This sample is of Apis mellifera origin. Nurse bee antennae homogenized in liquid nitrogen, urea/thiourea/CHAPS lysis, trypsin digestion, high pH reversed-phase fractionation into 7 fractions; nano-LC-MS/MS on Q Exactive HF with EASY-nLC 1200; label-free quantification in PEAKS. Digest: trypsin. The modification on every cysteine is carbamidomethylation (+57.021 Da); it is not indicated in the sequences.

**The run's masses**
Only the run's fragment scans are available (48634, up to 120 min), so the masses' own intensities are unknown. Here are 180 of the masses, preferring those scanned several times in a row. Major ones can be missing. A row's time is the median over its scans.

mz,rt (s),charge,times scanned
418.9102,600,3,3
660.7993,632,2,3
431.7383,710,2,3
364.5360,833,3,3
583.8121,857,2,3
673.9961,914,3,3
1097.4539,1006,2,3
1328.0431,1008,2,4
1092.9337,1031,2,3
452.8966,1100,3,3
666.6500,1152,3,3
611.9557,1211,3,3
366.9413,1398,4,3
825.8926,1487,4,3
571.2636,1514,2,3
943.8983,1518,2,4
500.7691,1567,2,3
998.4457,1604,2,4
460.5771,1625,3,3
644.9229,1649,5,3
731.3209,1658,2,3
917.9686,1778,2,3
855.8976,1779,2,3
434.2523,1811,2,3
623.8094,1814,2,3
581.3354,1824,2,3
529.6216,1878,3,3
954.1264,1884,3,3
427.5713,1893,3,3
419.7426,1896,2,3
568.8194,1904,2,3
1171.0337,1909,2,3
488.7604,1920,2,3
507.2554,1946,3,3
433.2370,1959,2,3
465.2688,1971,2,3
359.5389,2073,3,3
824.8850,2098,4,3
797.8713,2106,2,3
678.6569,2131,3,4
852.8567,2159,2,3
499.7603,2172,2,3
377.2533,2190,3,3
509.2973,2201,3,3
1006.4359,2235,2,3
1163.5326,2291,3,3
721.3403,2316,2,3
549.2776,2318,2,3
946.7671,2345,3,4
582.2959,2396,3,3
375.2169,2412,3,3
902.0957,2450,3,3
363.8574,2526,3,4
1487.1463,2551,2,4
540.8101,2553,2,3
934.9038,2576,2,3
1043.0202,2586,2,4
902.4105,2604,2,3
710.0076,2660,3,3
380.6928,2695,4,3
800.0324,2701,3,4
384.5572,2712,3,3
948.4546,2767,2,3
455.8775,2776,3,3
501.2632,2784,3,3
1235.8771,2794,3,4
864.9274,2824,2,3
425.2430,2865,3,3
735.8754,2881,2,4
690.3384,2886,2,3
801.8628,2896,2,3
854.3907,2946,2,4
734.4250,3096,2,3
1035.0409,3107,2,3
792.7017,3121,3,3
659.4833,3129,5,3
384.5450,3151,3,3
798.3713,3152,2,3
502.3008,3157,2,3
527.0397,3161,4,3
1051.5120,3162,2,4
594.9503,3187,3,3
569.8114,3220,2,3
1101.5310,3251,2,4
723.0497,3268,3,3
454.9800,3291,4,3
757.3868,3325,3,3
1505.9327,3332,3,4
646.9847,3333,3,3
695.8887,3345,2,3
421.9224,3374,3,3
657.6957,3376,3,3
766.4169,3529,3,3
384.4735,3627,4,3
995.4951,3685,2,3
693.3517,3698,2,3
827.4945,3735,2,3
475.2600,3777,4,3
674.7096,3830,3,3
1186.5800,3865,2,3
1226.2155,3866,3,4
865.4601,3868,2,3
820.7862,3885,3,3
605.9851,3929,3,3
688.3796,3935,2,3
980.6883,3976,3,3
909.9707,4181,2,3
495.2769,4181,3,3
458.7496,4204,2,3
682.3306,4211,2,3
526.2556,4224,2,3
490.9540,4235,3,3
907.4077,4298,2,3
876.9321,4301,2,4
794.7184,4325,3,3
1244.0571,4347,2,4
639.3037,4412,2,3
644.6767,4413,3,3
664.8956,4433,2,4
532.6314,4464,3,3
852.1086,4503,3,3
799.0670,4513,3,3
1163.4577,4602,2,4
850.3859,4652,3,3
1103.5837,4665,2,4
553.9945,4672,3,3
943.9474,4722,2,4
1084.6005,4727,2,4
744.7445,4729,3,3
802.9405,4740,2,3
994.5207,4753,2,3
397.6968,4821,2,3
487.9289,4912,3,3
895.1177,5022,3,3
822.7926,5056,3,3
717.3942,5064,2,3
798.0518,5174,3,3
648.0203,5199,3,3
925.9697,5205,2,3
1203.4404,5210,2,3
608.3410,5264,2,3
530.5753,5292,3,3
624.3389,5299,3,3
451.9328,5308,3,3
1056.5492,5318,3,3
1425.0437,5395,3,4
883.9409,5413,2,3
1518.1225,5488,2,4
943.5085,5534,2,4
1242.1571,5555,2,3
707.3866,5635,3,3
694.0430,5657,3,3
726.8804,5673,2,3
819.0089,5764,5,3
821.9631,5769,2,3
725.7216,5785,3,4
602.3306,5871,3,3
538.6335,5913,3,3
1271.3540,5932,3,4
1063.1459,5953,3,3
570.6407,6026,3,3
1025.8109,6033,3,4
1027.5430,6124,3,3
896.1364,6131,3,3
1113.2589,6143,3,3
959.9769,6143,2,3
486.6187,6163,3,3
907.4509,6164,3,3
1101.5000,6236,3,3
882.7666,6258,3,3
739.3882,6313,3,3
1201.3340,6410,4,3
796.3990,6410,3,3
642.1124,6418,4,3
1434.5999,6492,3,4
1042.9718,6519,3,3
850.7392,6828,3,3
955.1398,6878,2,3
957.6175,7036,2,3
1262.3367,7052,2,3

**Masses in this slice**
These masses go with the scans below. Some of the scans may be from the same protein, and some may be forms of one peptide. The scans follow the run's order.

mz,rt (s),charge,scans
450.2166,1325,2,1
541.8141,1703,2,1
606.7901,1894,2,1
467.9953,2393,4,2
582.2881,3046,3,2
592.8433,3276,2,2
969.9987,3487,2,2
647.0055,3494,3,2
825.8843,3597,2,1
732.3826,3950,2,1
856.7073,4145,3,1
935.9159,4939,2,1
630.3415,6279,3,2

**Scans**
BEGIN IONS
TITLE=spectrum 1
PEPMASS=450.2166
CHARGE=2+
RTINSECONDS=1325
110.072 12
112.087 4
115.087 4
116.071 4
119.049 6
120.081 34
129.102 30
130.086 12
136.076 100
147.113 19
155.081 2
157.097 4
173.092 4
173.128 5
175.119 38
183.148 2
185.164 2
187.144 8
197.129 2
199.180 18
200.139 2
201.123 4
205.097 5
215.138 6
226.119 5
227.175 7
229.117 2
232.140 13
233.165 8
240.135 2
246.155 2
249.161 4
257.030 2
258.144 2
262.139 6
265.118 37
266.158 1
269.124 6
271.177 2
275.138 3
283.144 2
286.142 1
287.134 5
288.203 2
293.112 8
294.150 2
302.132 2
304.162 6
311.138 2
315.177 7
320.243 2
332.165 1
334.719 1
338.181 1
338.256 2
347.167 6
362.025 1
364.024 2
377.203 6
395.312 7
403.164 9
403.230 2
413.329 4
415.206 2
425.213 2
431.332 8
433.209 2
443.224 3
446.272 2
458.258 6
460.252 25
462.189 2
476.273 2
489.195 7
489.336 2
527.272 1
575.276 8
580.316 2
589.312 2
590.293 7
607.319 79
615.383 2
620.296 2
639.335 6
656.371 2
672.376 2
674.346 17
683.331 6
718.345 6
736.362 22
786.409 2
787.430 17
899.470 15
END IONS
Assigned peaks: y1 at 175.119 | y2 at 304.162 | y3 at 403.230 | y4 at 460.252 | y5 at 607.319 | y6 at 736.362 | b2 at 293.112 | y2-NH3 at 287.134 | y4-NH3 at 443.224 | y5-H2O at 589.312 | y5-NH3 at 590.293 | y6-H2O at 718.345 | a2 at 265.118 | internal-GV-CO at 129.102 | internal-GV at 157.097 | internal-VE-CO at 201.123 | internal-FG at 205.097 | internal-VE at 229.117 | internal-GVE at 286.142 | internal-EFGV at 433.209 | imm R-NH3 at 112.087 | imm F at 120.081 | imm Y at 136.076
Best hit: YEFGVER
Certainty: 0.99

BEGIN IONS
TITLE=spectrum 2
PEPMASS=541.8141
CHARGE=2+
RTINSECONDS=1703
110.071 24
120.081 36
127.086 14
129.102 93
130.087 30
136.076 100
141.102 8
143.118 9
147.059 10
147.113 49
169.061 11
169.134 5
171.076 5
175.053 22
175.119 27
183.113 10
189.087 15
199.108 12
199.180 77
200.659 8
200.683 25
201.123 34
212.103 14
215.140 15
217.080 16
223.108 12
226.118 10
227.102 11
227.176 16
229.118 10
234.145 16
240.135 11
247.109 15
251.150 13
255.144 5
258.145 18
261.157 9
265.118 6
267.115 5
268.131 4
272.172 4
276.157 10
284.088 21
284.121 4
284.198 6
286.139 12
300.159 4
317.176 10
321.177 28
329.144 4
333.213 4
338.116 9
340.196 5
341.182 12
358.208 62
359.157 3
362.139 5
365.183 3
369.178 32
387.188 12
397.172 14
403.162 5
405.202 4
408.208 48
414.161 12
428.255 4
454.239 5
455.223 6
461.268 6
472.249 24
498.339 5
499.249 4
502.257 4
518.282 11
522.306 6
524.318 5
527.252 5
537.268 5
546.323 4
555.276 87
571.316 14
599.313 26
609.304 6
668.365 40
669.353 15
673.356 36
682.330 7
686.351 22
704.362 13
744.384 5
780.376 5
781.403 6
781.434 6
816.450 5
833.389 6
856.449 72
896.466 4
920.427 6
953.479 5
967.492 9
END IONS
Assigned peaks: y1 at 147.113 | y2 at 261.157 | y3 at 358.208 | y4 at 472.249 | y5 at 571.316 | y6 at 686.351 | y8 at 856.449 | b2 at 227.176 | b3 at 284.198 | y1-H2O at 129.102 | y1-NH3 at 130.087 | y3-H2O at 340.196 | y3-NH3 at 341.182 | y4-H2O at 454.239 | y4-NH3 at 455.223 | y7-H2O at 781.434 | a2 at 199.180 | internal-GID at 286.139 | internal-DVN at 329.144
Best hit: IIGIDVNPNK
Certainty: 0.99

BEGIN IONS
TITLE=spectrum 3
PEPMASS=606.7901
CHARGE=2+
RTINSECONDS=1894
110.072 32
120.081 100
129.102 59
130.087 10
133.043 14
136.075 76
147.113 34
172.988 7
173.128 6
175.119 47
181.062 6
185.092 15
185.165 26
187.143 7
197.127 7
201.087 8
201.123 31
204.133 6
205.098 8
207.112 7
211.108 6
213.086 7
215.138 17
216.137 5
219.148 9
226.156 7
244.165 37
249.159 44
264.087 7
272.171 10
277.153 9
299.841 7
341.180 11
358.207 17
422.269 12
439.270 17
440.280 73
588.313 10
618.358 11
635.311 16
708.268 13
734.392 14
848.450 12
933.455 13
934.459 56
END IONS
Assigned peaks: y1 at 147.113 | y2 at 244.165 | y3 at 358.207 | y5 at 618.358 | y7 at 848.450 | b2 at 205.098 | y1-H2O at 129.102 | y1-NH3 at 130.087 | y2-H2O at 226.156 | y3-NH3 at 341.180 | imm F at 120.081 | imm C(cam) at 133.043
Best hit: FGCTEFINPK
Certainty: 0.99

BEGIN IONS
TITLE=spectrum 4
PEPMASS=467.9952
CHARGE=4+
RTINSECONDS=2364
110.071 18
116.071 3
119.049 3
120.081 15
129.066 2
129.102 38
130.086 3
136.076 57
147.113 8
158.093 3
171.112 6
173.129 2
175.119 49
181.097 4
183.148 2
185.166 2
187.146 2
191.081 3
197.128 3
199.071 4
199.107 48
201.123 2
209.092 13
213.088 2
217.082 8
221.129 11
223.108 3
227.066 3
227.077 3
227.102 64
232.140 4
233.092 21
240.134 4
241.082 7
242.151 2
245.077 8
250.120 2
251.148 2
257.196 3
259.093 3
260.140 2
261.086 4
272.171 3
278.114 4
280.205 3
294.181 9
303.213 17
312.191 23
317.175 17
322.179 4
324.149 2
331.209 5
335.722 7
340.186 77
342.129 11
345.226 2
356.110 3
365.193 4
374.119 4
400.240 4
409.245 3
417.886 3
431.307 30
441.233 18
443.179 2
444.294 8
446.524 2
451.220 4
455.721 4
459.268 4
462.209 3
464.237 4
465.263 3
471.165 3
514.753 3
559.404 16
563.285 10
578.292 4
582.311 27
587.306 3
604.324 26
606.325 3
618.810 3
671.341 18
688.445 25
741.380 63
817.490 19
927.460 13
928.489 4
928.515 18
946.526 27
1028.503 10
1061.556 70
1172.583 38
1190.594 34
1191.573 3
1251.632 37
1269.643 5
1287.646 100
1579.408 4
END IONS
Assigned peaks: -
Best hit: unassigned

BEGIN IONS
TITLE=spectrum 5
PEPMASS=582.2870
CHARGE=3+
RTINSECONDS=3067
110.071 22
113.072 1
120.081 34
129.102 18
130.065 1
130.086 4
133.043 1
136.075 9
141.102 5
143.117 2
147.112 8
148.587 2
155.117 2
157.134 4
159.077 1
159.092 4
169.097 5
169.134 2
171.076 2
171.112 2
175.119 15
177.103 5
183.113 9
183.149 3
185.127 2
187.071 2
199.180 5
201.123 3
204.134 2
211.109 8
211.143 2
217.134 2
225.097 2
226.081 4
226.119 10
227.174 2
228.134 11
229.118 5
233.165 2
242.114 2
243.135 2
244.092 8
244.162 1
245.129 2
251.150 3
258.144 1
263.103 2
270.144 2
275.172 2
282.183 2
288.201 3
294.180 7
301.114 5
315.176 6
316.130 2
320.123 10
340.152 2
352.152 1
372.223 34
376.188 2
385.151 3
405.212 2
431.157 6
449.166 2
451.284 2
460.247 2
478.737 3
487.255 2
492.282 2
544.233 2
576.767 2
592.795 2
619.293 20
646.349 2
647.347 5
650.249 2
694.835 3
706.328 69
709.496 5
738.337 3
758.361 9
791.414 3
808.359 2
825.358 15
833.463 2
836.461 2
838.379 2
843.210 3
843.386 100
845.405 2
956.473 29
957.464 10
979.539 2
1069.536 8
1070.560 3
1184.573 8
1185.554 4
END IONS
Assigned peaks: y1 at 175.119 | y2 at 288.201 | y5 at 619.293 | y6 at 706.328 | y7 at 843.386 | y8 at 956.473 | y8^2+ at 478.737 | y9 at 1069.536 | y10 at 1184.573 | y10^2+ at 592.795 | y12^2+ at 694.835 | b2 at 228.134 | b2-NH3 at 211.109 | b3-NH3 at 340.152 | b5-NH3 at 544.233 | internal-EG-CO at 159.077 | internal-EG at 187.071 | internal-LL-CO at 199.180 | internal-DL-CO at 201.123 | internal-HS at 225.097 | internal-NE-H2O at 226.081 | internal-LL at 227.174 | internal-DL at 229.118 | internal-NE at 244.092 | internal-LH at 251.150 | internal-FD at 263.103 | internal-NEG at 301.114 | internal-GFD at 320.123 | internal-FDL at 376.188 | internal-EGFD at 449.166 | imm H at 110.071 | imm F at 120.081 | imm C(cam) at 133.043
Best hit: INEGFDLLHSGNCLR
Certainty: 0.99

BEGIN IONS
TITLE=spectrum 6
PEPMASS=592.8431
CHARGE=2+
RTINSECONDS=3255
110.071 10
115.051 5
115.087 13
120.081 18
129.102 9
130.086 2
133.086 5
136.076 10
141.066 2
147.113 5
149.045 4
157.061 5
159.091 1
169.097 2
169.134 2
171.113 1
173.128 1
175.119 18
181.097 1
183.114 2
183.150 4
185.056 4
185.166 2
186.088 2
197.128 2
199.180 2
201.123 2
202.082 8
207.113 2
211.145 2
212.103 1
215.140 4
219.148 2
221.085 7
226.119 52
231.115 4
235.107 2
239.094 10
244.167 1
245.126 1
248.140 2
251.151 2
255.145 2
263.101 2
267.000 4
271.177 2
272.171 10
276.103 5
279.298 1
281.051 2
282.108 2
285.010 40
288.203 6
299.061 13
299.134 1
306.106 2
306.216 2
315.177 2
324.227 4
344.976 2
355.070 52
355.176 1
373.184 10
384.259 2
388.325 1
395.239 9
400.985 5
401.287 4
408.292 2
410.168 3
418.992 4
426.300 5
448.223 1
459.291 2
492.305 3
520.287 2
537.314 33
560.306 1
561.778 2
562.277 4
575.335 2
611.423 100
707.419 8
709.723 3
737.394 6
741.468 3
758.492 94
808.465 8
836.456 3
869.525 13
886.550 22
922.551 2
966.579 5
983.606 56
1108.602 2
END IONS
Assigned peaks: y1 at 175.119 | y2 at 288.203 | y3 at 401.287 | y5 at 611.423 | y5^2+ at 306.216 | y6 at 758.492 | y7 at 886.550 | y8 at 983.606 | y8^2+ at 492.305 | b2 at 202.082 | b3 at 299.134 | y2-NH3 at 271.177 | y3-NH3 at 384.259 | y6-NH3 at 741.468 | y7-NH3 at 869.525 | y8-NH3 at 966.579 | b2-NH3 at 185.056 | b3-NH3 at 282.108 | b4-NH3 at 410.168 | internal-PI-CO at 183.150 | internal-PI at 211.145 | internal-NP at 212.103 | internal-PQ at 226.119 | internal-PIL at 324.227 | internal-PQF at 373.184 | imm F at 120.081
Best hit: SNPQFPILIR
Certainty: 0.99

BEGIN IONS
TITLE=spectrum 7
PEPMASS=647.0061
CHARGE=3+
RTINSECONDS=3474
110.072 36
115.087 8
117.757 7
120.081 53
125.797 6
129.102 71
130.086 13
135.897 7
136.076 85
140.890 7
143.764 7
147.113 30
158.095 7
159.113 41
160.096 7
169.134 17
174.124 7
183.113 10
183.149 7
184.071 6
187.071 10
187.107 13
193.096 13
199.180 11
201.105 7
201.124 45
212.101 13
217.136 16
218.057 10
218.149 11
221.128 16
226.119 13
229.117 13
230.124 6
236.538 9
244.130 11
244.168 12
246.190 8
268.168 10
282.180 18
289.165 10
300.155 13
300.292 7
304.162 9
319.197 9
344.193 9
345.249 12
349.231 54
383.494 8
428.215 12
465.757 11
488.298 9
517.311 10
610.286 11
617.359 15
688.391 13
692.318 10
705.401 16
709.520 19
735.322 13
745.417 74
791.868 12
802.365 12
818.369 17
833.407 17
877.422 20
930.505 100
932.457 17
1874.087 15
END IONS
Assigned peaks: y1 at 147.113 | y2 at 218.149 | y3 at 319.197 | y6 at 617.359 | y7 at 688.391 | y8 at 745.417 | b2 at 187.107 | y1-H2O at 129.102 | y1-NH3 at 130.086 | y2-NH3 at 201.124 | b3-H2O at 282.180 | a2 at 159.113 | internal-GVS-H2O at 226.119 | internal-GVS at 244.130 | imm Y at 136.076
Best hit: VSLLGCGVSTGYGAALNTAK
Certainty: 0.90

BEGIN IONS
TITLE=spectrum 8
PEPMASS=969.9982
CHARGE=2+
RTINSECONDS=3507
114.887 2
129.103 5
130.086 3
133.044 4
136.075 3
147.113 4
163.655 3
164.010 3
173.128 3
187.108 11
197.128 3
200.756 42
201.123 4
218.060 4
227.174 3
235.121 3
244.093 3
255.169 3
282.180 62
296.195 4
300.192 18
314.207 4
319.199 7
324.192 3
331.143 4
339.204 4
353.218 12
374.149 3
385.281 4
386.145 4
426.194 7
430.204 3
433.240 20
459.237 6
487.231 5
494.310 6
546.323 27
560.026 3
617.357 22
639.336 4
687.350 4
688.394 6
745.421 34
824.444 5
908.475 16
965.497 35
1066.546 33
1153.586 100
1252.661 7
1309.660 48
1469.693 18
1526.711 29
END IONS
Same neutral mass as scan 7, at another charge. Recurring here: scan 7's b2, y1, y3, y6, y7 and y8.
Assigned peaks: y1 at 147.113 | y3 at 319.199 | y4 at 433.240 | y5 at 546.323 | y6 at 617.357 | y7 at 688.394 | y8 at 745.421 | y9 at 908.475 | y10 at 965.497 | y11 at 1066.546 | y12 at 1153.586 | y13 at 1252.661 | y14 at 1309.660 | y15 at 1469.693 | y16 at 1526.711 | b2 at 187.108 | b3 at 300.192 | b7 at 687.350 | y1-H2O at 129.103 | y1-NH3 at 130.086 | y2-NH3 at 201.123 | b3-H2O at 282.180 | internal-GC at 218.060 | internal-LL at 227.174 | internal-SLL-H2O at 296.195 | internal-SLL at 314.207 | internal-LGC at 331.143 | internal-GCGV at 374.149 | imm C(cam) at 133.044 | imm Y at 136.075
Best hit: VSLLGCGVSTGYGAALNTAK
Certainty: 0.99

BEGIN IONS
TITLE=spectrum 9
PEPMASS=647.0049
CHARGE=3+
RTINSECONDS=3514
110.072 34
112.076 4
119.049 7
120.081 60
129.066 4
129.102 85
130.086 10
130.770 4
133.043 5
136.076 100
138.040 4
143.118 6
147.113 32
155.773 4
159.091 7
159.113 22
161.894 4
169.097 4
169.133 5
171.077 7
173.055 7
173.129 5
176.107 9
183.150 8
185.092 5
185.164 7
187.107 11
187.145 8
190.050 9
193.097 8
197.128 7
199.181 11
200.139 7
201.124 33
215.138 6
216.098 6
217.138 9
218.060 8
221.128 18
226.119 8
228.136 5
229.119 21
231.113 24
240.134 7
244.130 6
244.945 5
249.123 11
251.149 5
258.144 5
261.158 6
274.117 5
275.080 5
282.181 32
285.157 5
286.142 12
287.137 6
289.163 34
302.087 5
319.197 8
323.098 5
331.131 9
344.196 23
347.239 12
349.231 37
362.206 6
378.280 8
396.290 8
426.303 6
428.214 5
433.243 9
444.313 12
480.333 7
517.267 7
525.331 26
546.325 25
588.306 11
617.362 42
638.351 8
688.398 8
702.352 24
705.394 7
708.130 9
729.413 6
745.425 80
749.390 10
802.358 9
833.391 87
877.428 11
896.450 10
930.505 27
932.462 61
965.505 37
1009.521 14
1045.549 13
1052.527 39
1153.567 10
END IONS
The same precursor as scan 7. Recurring here: scan 7's b2, y1, y3, y6, y7 and y8.
Assigned peaks: y1 at 147.113 | y3 at 319.197 | y4 at 433.243 | y5 at 546.325 | y6 at 617.362 | y7 at 688.398 | y8 at 745.425 | y10 at 965.505 | b2 at 187.107 | y1-H2O at 129.102 | y1-NH3 at 130.086 | y2-H2O at 200.139 | y2-NH3 at 201.124 | b2-H2O at 169.097 | b3-H2O at 282.181 | a2 at 159.113 | internal-GVS-H2O at 226.119 | internal-GVS at 244.130 | internal-GCG at 275.080 | internal-NTA at 287.137 | imm C(cam) at 133.043 | imm Y at 136.076
Best hit: VSLLGCGVSTGYGAALNTAK
Certainty: 0.99

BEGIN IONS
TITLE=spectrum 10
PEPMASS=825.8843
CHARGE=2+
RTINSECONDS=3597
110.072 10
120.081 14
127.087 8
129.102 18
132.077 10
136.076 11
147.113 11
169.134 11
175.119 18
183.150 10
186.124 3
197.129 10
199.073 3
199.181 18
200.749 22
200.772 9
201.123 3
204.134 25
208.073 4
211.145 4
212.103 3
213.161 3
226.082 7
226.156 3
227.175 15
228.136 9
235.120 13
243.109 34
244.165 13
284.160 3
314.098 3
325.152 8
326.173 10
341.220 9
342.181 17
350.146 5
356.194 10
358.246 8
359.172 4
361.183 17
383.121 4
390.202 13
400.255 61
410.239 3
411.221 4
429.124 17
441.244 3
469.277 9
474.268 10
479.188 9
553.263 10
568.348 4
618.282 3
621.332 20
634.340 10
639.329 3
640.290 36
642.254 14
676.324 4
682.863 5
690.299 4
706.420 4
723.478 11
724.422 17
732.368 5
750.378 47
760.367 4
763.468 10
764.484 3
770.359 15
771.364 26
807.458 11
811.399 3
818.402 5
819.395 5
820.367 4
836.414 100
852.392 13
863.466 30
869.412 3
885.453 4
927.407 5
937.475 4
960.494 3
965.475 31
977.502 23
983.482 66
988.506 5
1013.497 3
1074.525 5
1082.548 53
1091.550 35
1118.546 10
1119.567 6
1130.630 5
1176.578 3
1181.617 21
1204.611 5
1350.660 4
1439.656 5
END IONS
Assigned peaks: y1 at 175.119 | y3 at 361.183 | y4 at 474.268 | y5 at 621.332 | y6 at 750.378 | y7 at 863.466 | y8 at 977.502 | y9 at 1091.550 | y6-H2O at 732.368 | y9-NH3 at 1074.525 | b2-H2O at 199.073 | b3-H2O at 314.098 | b4-H2O at 429.124 | internal-IEF at 390.202 | imm F at 120.081
Best hit: ESDDLNNIEFLGER
Certainty: 0.99
Probably co-isolated: LLNQVVFPVSYNEK/2 at m/z 825.45, with y1 at 147.113 | b2 at 227.175 | b3 at 341.220 | b4 at 469.277 | y4 at 553.263 | b5 at 568.348 | y5 at 640.290 | y7 at 836.414 | y8 at 983.482 | y9 at 1082.548 | y10 at 1181.617

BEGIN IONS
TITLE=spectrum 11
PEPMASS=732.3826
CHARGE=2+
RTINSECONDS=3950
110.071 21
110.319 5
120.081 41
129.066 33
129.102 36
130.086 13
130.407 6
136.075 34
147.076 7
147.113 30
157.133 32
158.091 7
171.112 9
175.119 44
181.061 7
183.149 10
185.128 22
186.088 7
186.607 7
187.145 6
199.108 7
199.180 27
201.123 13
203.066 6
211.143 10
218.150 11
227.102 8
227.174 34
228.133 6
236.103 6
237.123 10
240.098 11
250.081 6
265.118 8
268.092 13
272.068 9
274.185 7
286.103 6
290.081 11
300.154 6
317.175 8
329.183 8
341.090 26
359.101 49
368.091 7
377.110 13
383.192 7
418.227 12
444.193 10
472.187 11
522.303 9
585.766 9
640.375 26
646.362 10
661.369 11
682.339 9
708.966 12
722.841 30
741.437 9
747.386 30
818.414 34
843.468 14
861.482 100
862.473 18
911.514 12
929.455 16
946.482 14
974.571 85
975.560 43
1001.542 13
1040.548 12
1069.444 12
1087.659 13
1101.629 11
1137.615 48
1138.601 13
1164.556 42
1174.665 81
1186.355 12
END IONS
Assigned peaks: y1 at 175.119 | y4 at 522.303 | y7 at 861.482 | y8 at 974.571 | y9 at 1087.659 | y10 at 1174.665 | b2 at 290.081 | b3 at 377.110 | y1-NH3 at 158.091 | y7-H2O at 843.468 | b2-H2O at 272.068 | b3-H2O at 359.101 | b4-H2O at 472.187 | imm Y at 136.075
Best hit: ECSLIEPILYAR
Certainty: 0.99
Probably co-isolated: ALDSMQASLEAEAK/2 at m/z 732.36, with y1 at 147.113 | b2 at 185.128 | y2 at 218.150 | b3 at 300.154 | y4 at 418.227 | y7 at 747.386 | y9 at 946.482 | y11 at 1164.556

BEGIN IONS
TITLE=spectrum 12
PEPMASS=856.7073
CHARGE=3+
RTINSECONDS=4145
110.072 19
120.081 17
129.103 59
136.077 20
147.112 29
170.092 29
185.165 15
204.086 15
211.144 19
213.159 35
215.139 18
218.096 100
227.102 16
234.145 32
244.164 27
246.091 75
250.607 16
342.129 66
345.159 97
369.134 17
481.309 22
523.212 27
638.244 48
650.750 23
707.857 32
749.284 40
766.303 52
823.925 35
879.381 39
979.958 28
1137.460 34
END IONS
Assigned peaks: y1 at 147.112 | y2 at 234.145 | y4 at 523.212 | y5 at 638.244 | y6 at 766.303 | y7 at 879.381 | y9 at 1137.460 | b2 at 246.091 | b3 at 345.159 | y1-H2O at 129.103 | y6-NH3 at 749.284 | a2 at 218.096 | internal-PE at 227.102 | internal-PED at 342.129
Best hit: NMVAPEDVDESLQEEIQDECSK via the M+3 peak
Certainty: 0.90

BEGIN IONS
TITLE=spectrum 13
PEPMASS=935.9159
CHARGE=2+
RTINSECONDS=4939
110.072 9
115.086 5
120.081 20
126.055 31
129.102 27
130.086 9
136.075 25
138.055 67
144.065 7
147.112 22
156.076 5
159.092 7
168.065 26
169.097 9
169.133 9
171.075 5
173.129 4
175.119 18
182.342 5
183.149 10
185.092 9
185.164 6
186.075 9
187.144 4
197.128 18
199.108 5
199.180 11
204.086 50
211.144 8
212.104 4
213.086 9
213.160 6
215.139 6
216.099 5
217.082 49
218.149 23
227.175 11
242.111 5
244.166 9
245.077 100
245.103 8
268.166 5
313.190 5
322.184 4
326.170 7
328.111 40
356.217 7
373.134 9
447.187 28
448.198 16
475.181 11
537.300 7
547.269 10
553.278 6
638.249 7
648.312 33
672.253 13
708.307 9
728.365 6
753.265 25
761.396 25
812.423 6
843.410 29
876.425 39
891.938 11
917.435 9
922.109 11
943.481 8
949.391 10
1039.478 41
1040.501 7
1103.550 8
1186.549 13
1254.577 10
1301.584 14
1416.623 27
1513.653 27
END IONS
Assigned peaks: y1 at 147.112 | y2 at 218.149 | y4 at 448.198 | y5 at 547.269 | y6 at 648.312 | y7 at 761.396 | y8 at 876.425 | y9 at 1039.478 | y10 at 1186.549 | y11 at 1301.584 | y12 at 1416.623 | y13 at 1513.653 | b2 at 245.077 | y1-H2O at 129.102 | y1-NH3 at 130.086 | a2 at 217.082 | internal-LP-CO at 183.149 | internal-PD-CO at 185.092 | internal-LT-CO at 187.144 | internal-LT-H2O at 197.128 | internal-LP at 211.144 | internal-PD at 213.086 | internal-LT at 215.139 | internal-LPD at 326.170 | internal-PDD at 328.111 | internal-PDDF at 475.181 | internal-PDDFYD at 753.265 | imm F at 120.081 | imm Y at 136.075
Best hit: DELPDDFYDLTVDDAK
Certainty: 0.99

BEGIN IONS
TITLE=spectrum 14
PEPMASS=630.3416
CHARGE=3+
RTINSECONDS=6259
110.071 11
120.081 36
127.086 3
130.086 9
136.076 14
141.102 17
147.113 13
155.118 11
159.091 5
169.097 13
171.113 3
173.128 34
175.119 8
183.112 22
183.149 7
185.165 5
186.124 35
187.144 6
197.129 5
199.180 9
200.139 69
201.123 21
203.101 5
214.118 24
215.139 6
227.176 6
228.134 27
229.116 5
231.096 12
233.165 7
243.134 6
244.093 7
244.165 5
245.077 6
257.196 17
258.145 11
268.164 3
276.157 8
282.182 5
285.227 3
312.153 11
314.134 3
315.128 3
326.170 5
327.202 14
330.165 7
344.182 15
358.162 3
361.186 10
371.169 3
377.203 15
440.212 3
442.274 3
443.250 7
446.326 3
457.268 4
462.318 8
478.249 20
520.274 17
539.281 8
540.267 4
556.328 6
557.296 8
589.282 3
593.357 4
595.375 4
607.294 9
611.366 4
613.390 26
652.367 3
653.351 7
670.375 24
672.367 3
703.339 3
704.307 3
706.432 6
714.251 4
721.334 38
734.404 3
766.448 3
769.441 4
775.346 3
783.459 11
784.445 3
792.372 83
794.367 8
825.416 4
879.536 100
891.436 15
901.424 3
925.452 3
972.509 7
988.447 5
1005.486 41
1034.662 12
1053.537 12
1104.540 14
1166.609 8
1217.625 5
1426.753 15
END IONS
Assigned peaks: y1 at 147.113 | y2 at 276.157 | y4 at 520.274 | y6 at 734.404 | y8 at 972.509 | b2 at 201.123 | y1-NH3 at 130.086 | y2-H2O at 258.145 | y8-NH3^2+ at 478.249 | b2-H2O at 183.112 | b6-H2O at 653.351 | a2 at 173.128 | imm H at 110.071 | imm F at 120.081
Best hit: SLILDEFVTHTLPFEK
Certainty: 0.90

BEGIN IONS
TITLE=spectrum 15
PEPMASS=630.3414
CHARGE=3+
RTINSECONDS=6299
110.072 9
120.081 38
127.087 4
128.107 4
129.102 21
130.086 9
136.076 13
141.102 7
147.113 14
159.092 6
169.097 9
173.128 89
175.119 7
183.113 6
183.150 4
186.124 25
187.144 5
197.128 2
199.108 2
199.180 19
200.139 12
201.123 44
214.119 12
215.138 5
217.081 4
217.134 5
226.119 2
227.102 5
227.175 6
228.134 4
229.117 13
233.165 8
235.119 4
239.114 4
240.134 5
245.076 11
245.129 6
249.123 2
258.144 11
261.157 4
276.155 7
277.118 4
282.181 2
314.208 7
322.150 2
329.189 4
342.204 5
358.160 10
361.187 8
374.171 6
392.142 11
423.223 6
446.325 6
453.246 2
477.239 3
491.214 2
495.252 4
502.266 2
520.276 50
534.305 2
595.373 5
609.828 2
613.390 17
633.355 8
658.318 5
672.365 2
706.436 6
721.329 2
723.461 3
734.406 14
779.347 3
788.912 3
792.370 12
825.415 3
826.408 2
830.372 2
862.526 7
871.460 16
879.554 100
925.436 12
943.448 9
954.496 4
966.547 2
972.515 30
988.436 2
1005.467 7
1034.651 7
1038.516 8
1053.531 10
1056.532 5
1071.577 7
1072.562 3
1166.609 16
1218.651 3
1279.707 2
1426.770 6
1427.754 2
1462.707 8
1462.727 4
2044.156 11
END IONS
The same precursor as scan 14. Recurring here: that scan's b2, y1, y2, y4, y6 and y8.
Assigned peaks: y1 at 147.113 | y2 at 276.155 | y3 at 423.223 | y4 at 520.276 | y5 at 633.355 | y6 at 734.406 | y7 at 871.460 | y8 at 972.515 | y9 at 1071.577 | y10 at 1218.651 | y10^2+ at 609.828 | y12 at 1462.727 | b2 at 201.123 | b3 at 314.208 | y1-H2O at 129.102 | y1-NH3 at 130.086 | y2-H2O at 258.144 | y4-H2O at 502.266 | y8-H2O at 954.496 | b2-H2O at 183.113 | a2 at 173.128 | internal-ILD at 342.204 | internal-LDE at 358.160 | internal-PFE at 374.171 | internal-DEF at 392.142 | internal-THTL at 453.246 | internal-DEFV at 491.214 | imm H at 110.072 | imm F at 120.081
Best hit: SLILDEFVTHTLPFEK
Certainty: 0.99

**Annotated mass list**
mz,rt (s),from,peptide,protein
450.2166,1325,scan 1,YEFGVER,NADH dehydrogenase [ubiquinone] 1 alpha subcomplex subunit 2 (A0A7M7H075)
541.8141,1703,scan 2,IIGIDVNPNK,S-(hydroxymethyl)glutathione dehydrogenase (A0A7M7TF27)
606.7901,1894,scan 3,FGCTEFINPK,S-(hydroxymethyl)glutathione dehydrogenase (A0A7M7TF27)
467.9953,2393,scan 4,unknown,-
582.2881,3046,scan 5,INEGFDLLHSGNCLR,S-(hydroxymethyl)glutathione dehydrogenase (A0A7M7TF27)
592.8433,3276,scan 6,SNPQFPILIR,NADH dehydrogenase [ubiquinone] 1 alpha subcomplex subunit 2 (A0A7M7H075)
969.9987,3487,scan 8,VSLLGCGVSTGYGAALNTAK,S-(hydroxymethyl)glutathione dehydrogenase (A0A7M7TF27)
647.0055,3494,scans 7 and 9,VSLLGCGVSTGYGAALNTAK,S-(hydroxymethyl)glutathione dehydrogenase (A0A7M7TF27)
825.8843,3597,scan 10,ESDDLNNIEFLGER,Tether containing UBX domain for GLUT4 (A0A7M6UGJ4)
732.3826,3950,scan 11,ECSLIEPILYAR,NADH dehydrogenase [ubiquinone] 1 alpha subcomplex subunit 2 (A0A7M7H075)
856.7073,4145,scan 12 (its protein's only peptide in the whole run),NMVAPEDVDESLQEEIQDECSK via the M+3 peak,Poly(U)-binding-splicing factor half pint isoform X1 (A0A7M7LN55) (rests on one peptide)
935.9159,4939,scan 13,DELPDDFYDLTVDDAK,Tether containing UBX domain for GLUT4 (A0A7M6UGJ4)
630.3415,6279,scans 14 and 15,SLILDEFVTHTLPFEK,S-(hydroxymethyl)glutathione dehydrogenase (A0A7M7TF27)

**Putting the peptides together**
- Scans 1, 6 and 11: 3 peptides of NADH dehydrogenase [ubiquinone] 1 alpha subcomplex subunit 2 (727049, A0A7M7H075). These scans cover residues 41-69 of its 94 residues.
- Scans 2, 3, 5, 7, 8, 9, 14 and 15: 5 peptides of S-(hydroxymethyl)glutathione dehydrogenase (409773, A0A7M7TF27). These scans cover residues 172-191, 222-231, 238-247 and 342-372 of its 377 residues.
- Scans 10 and 13: 2 peptides of Tether containing UBX domain for GLUT4 (LOC727144, A0A7M6UGJ4). These scans cover residues 261-274 and 290-305 of its 498 residues.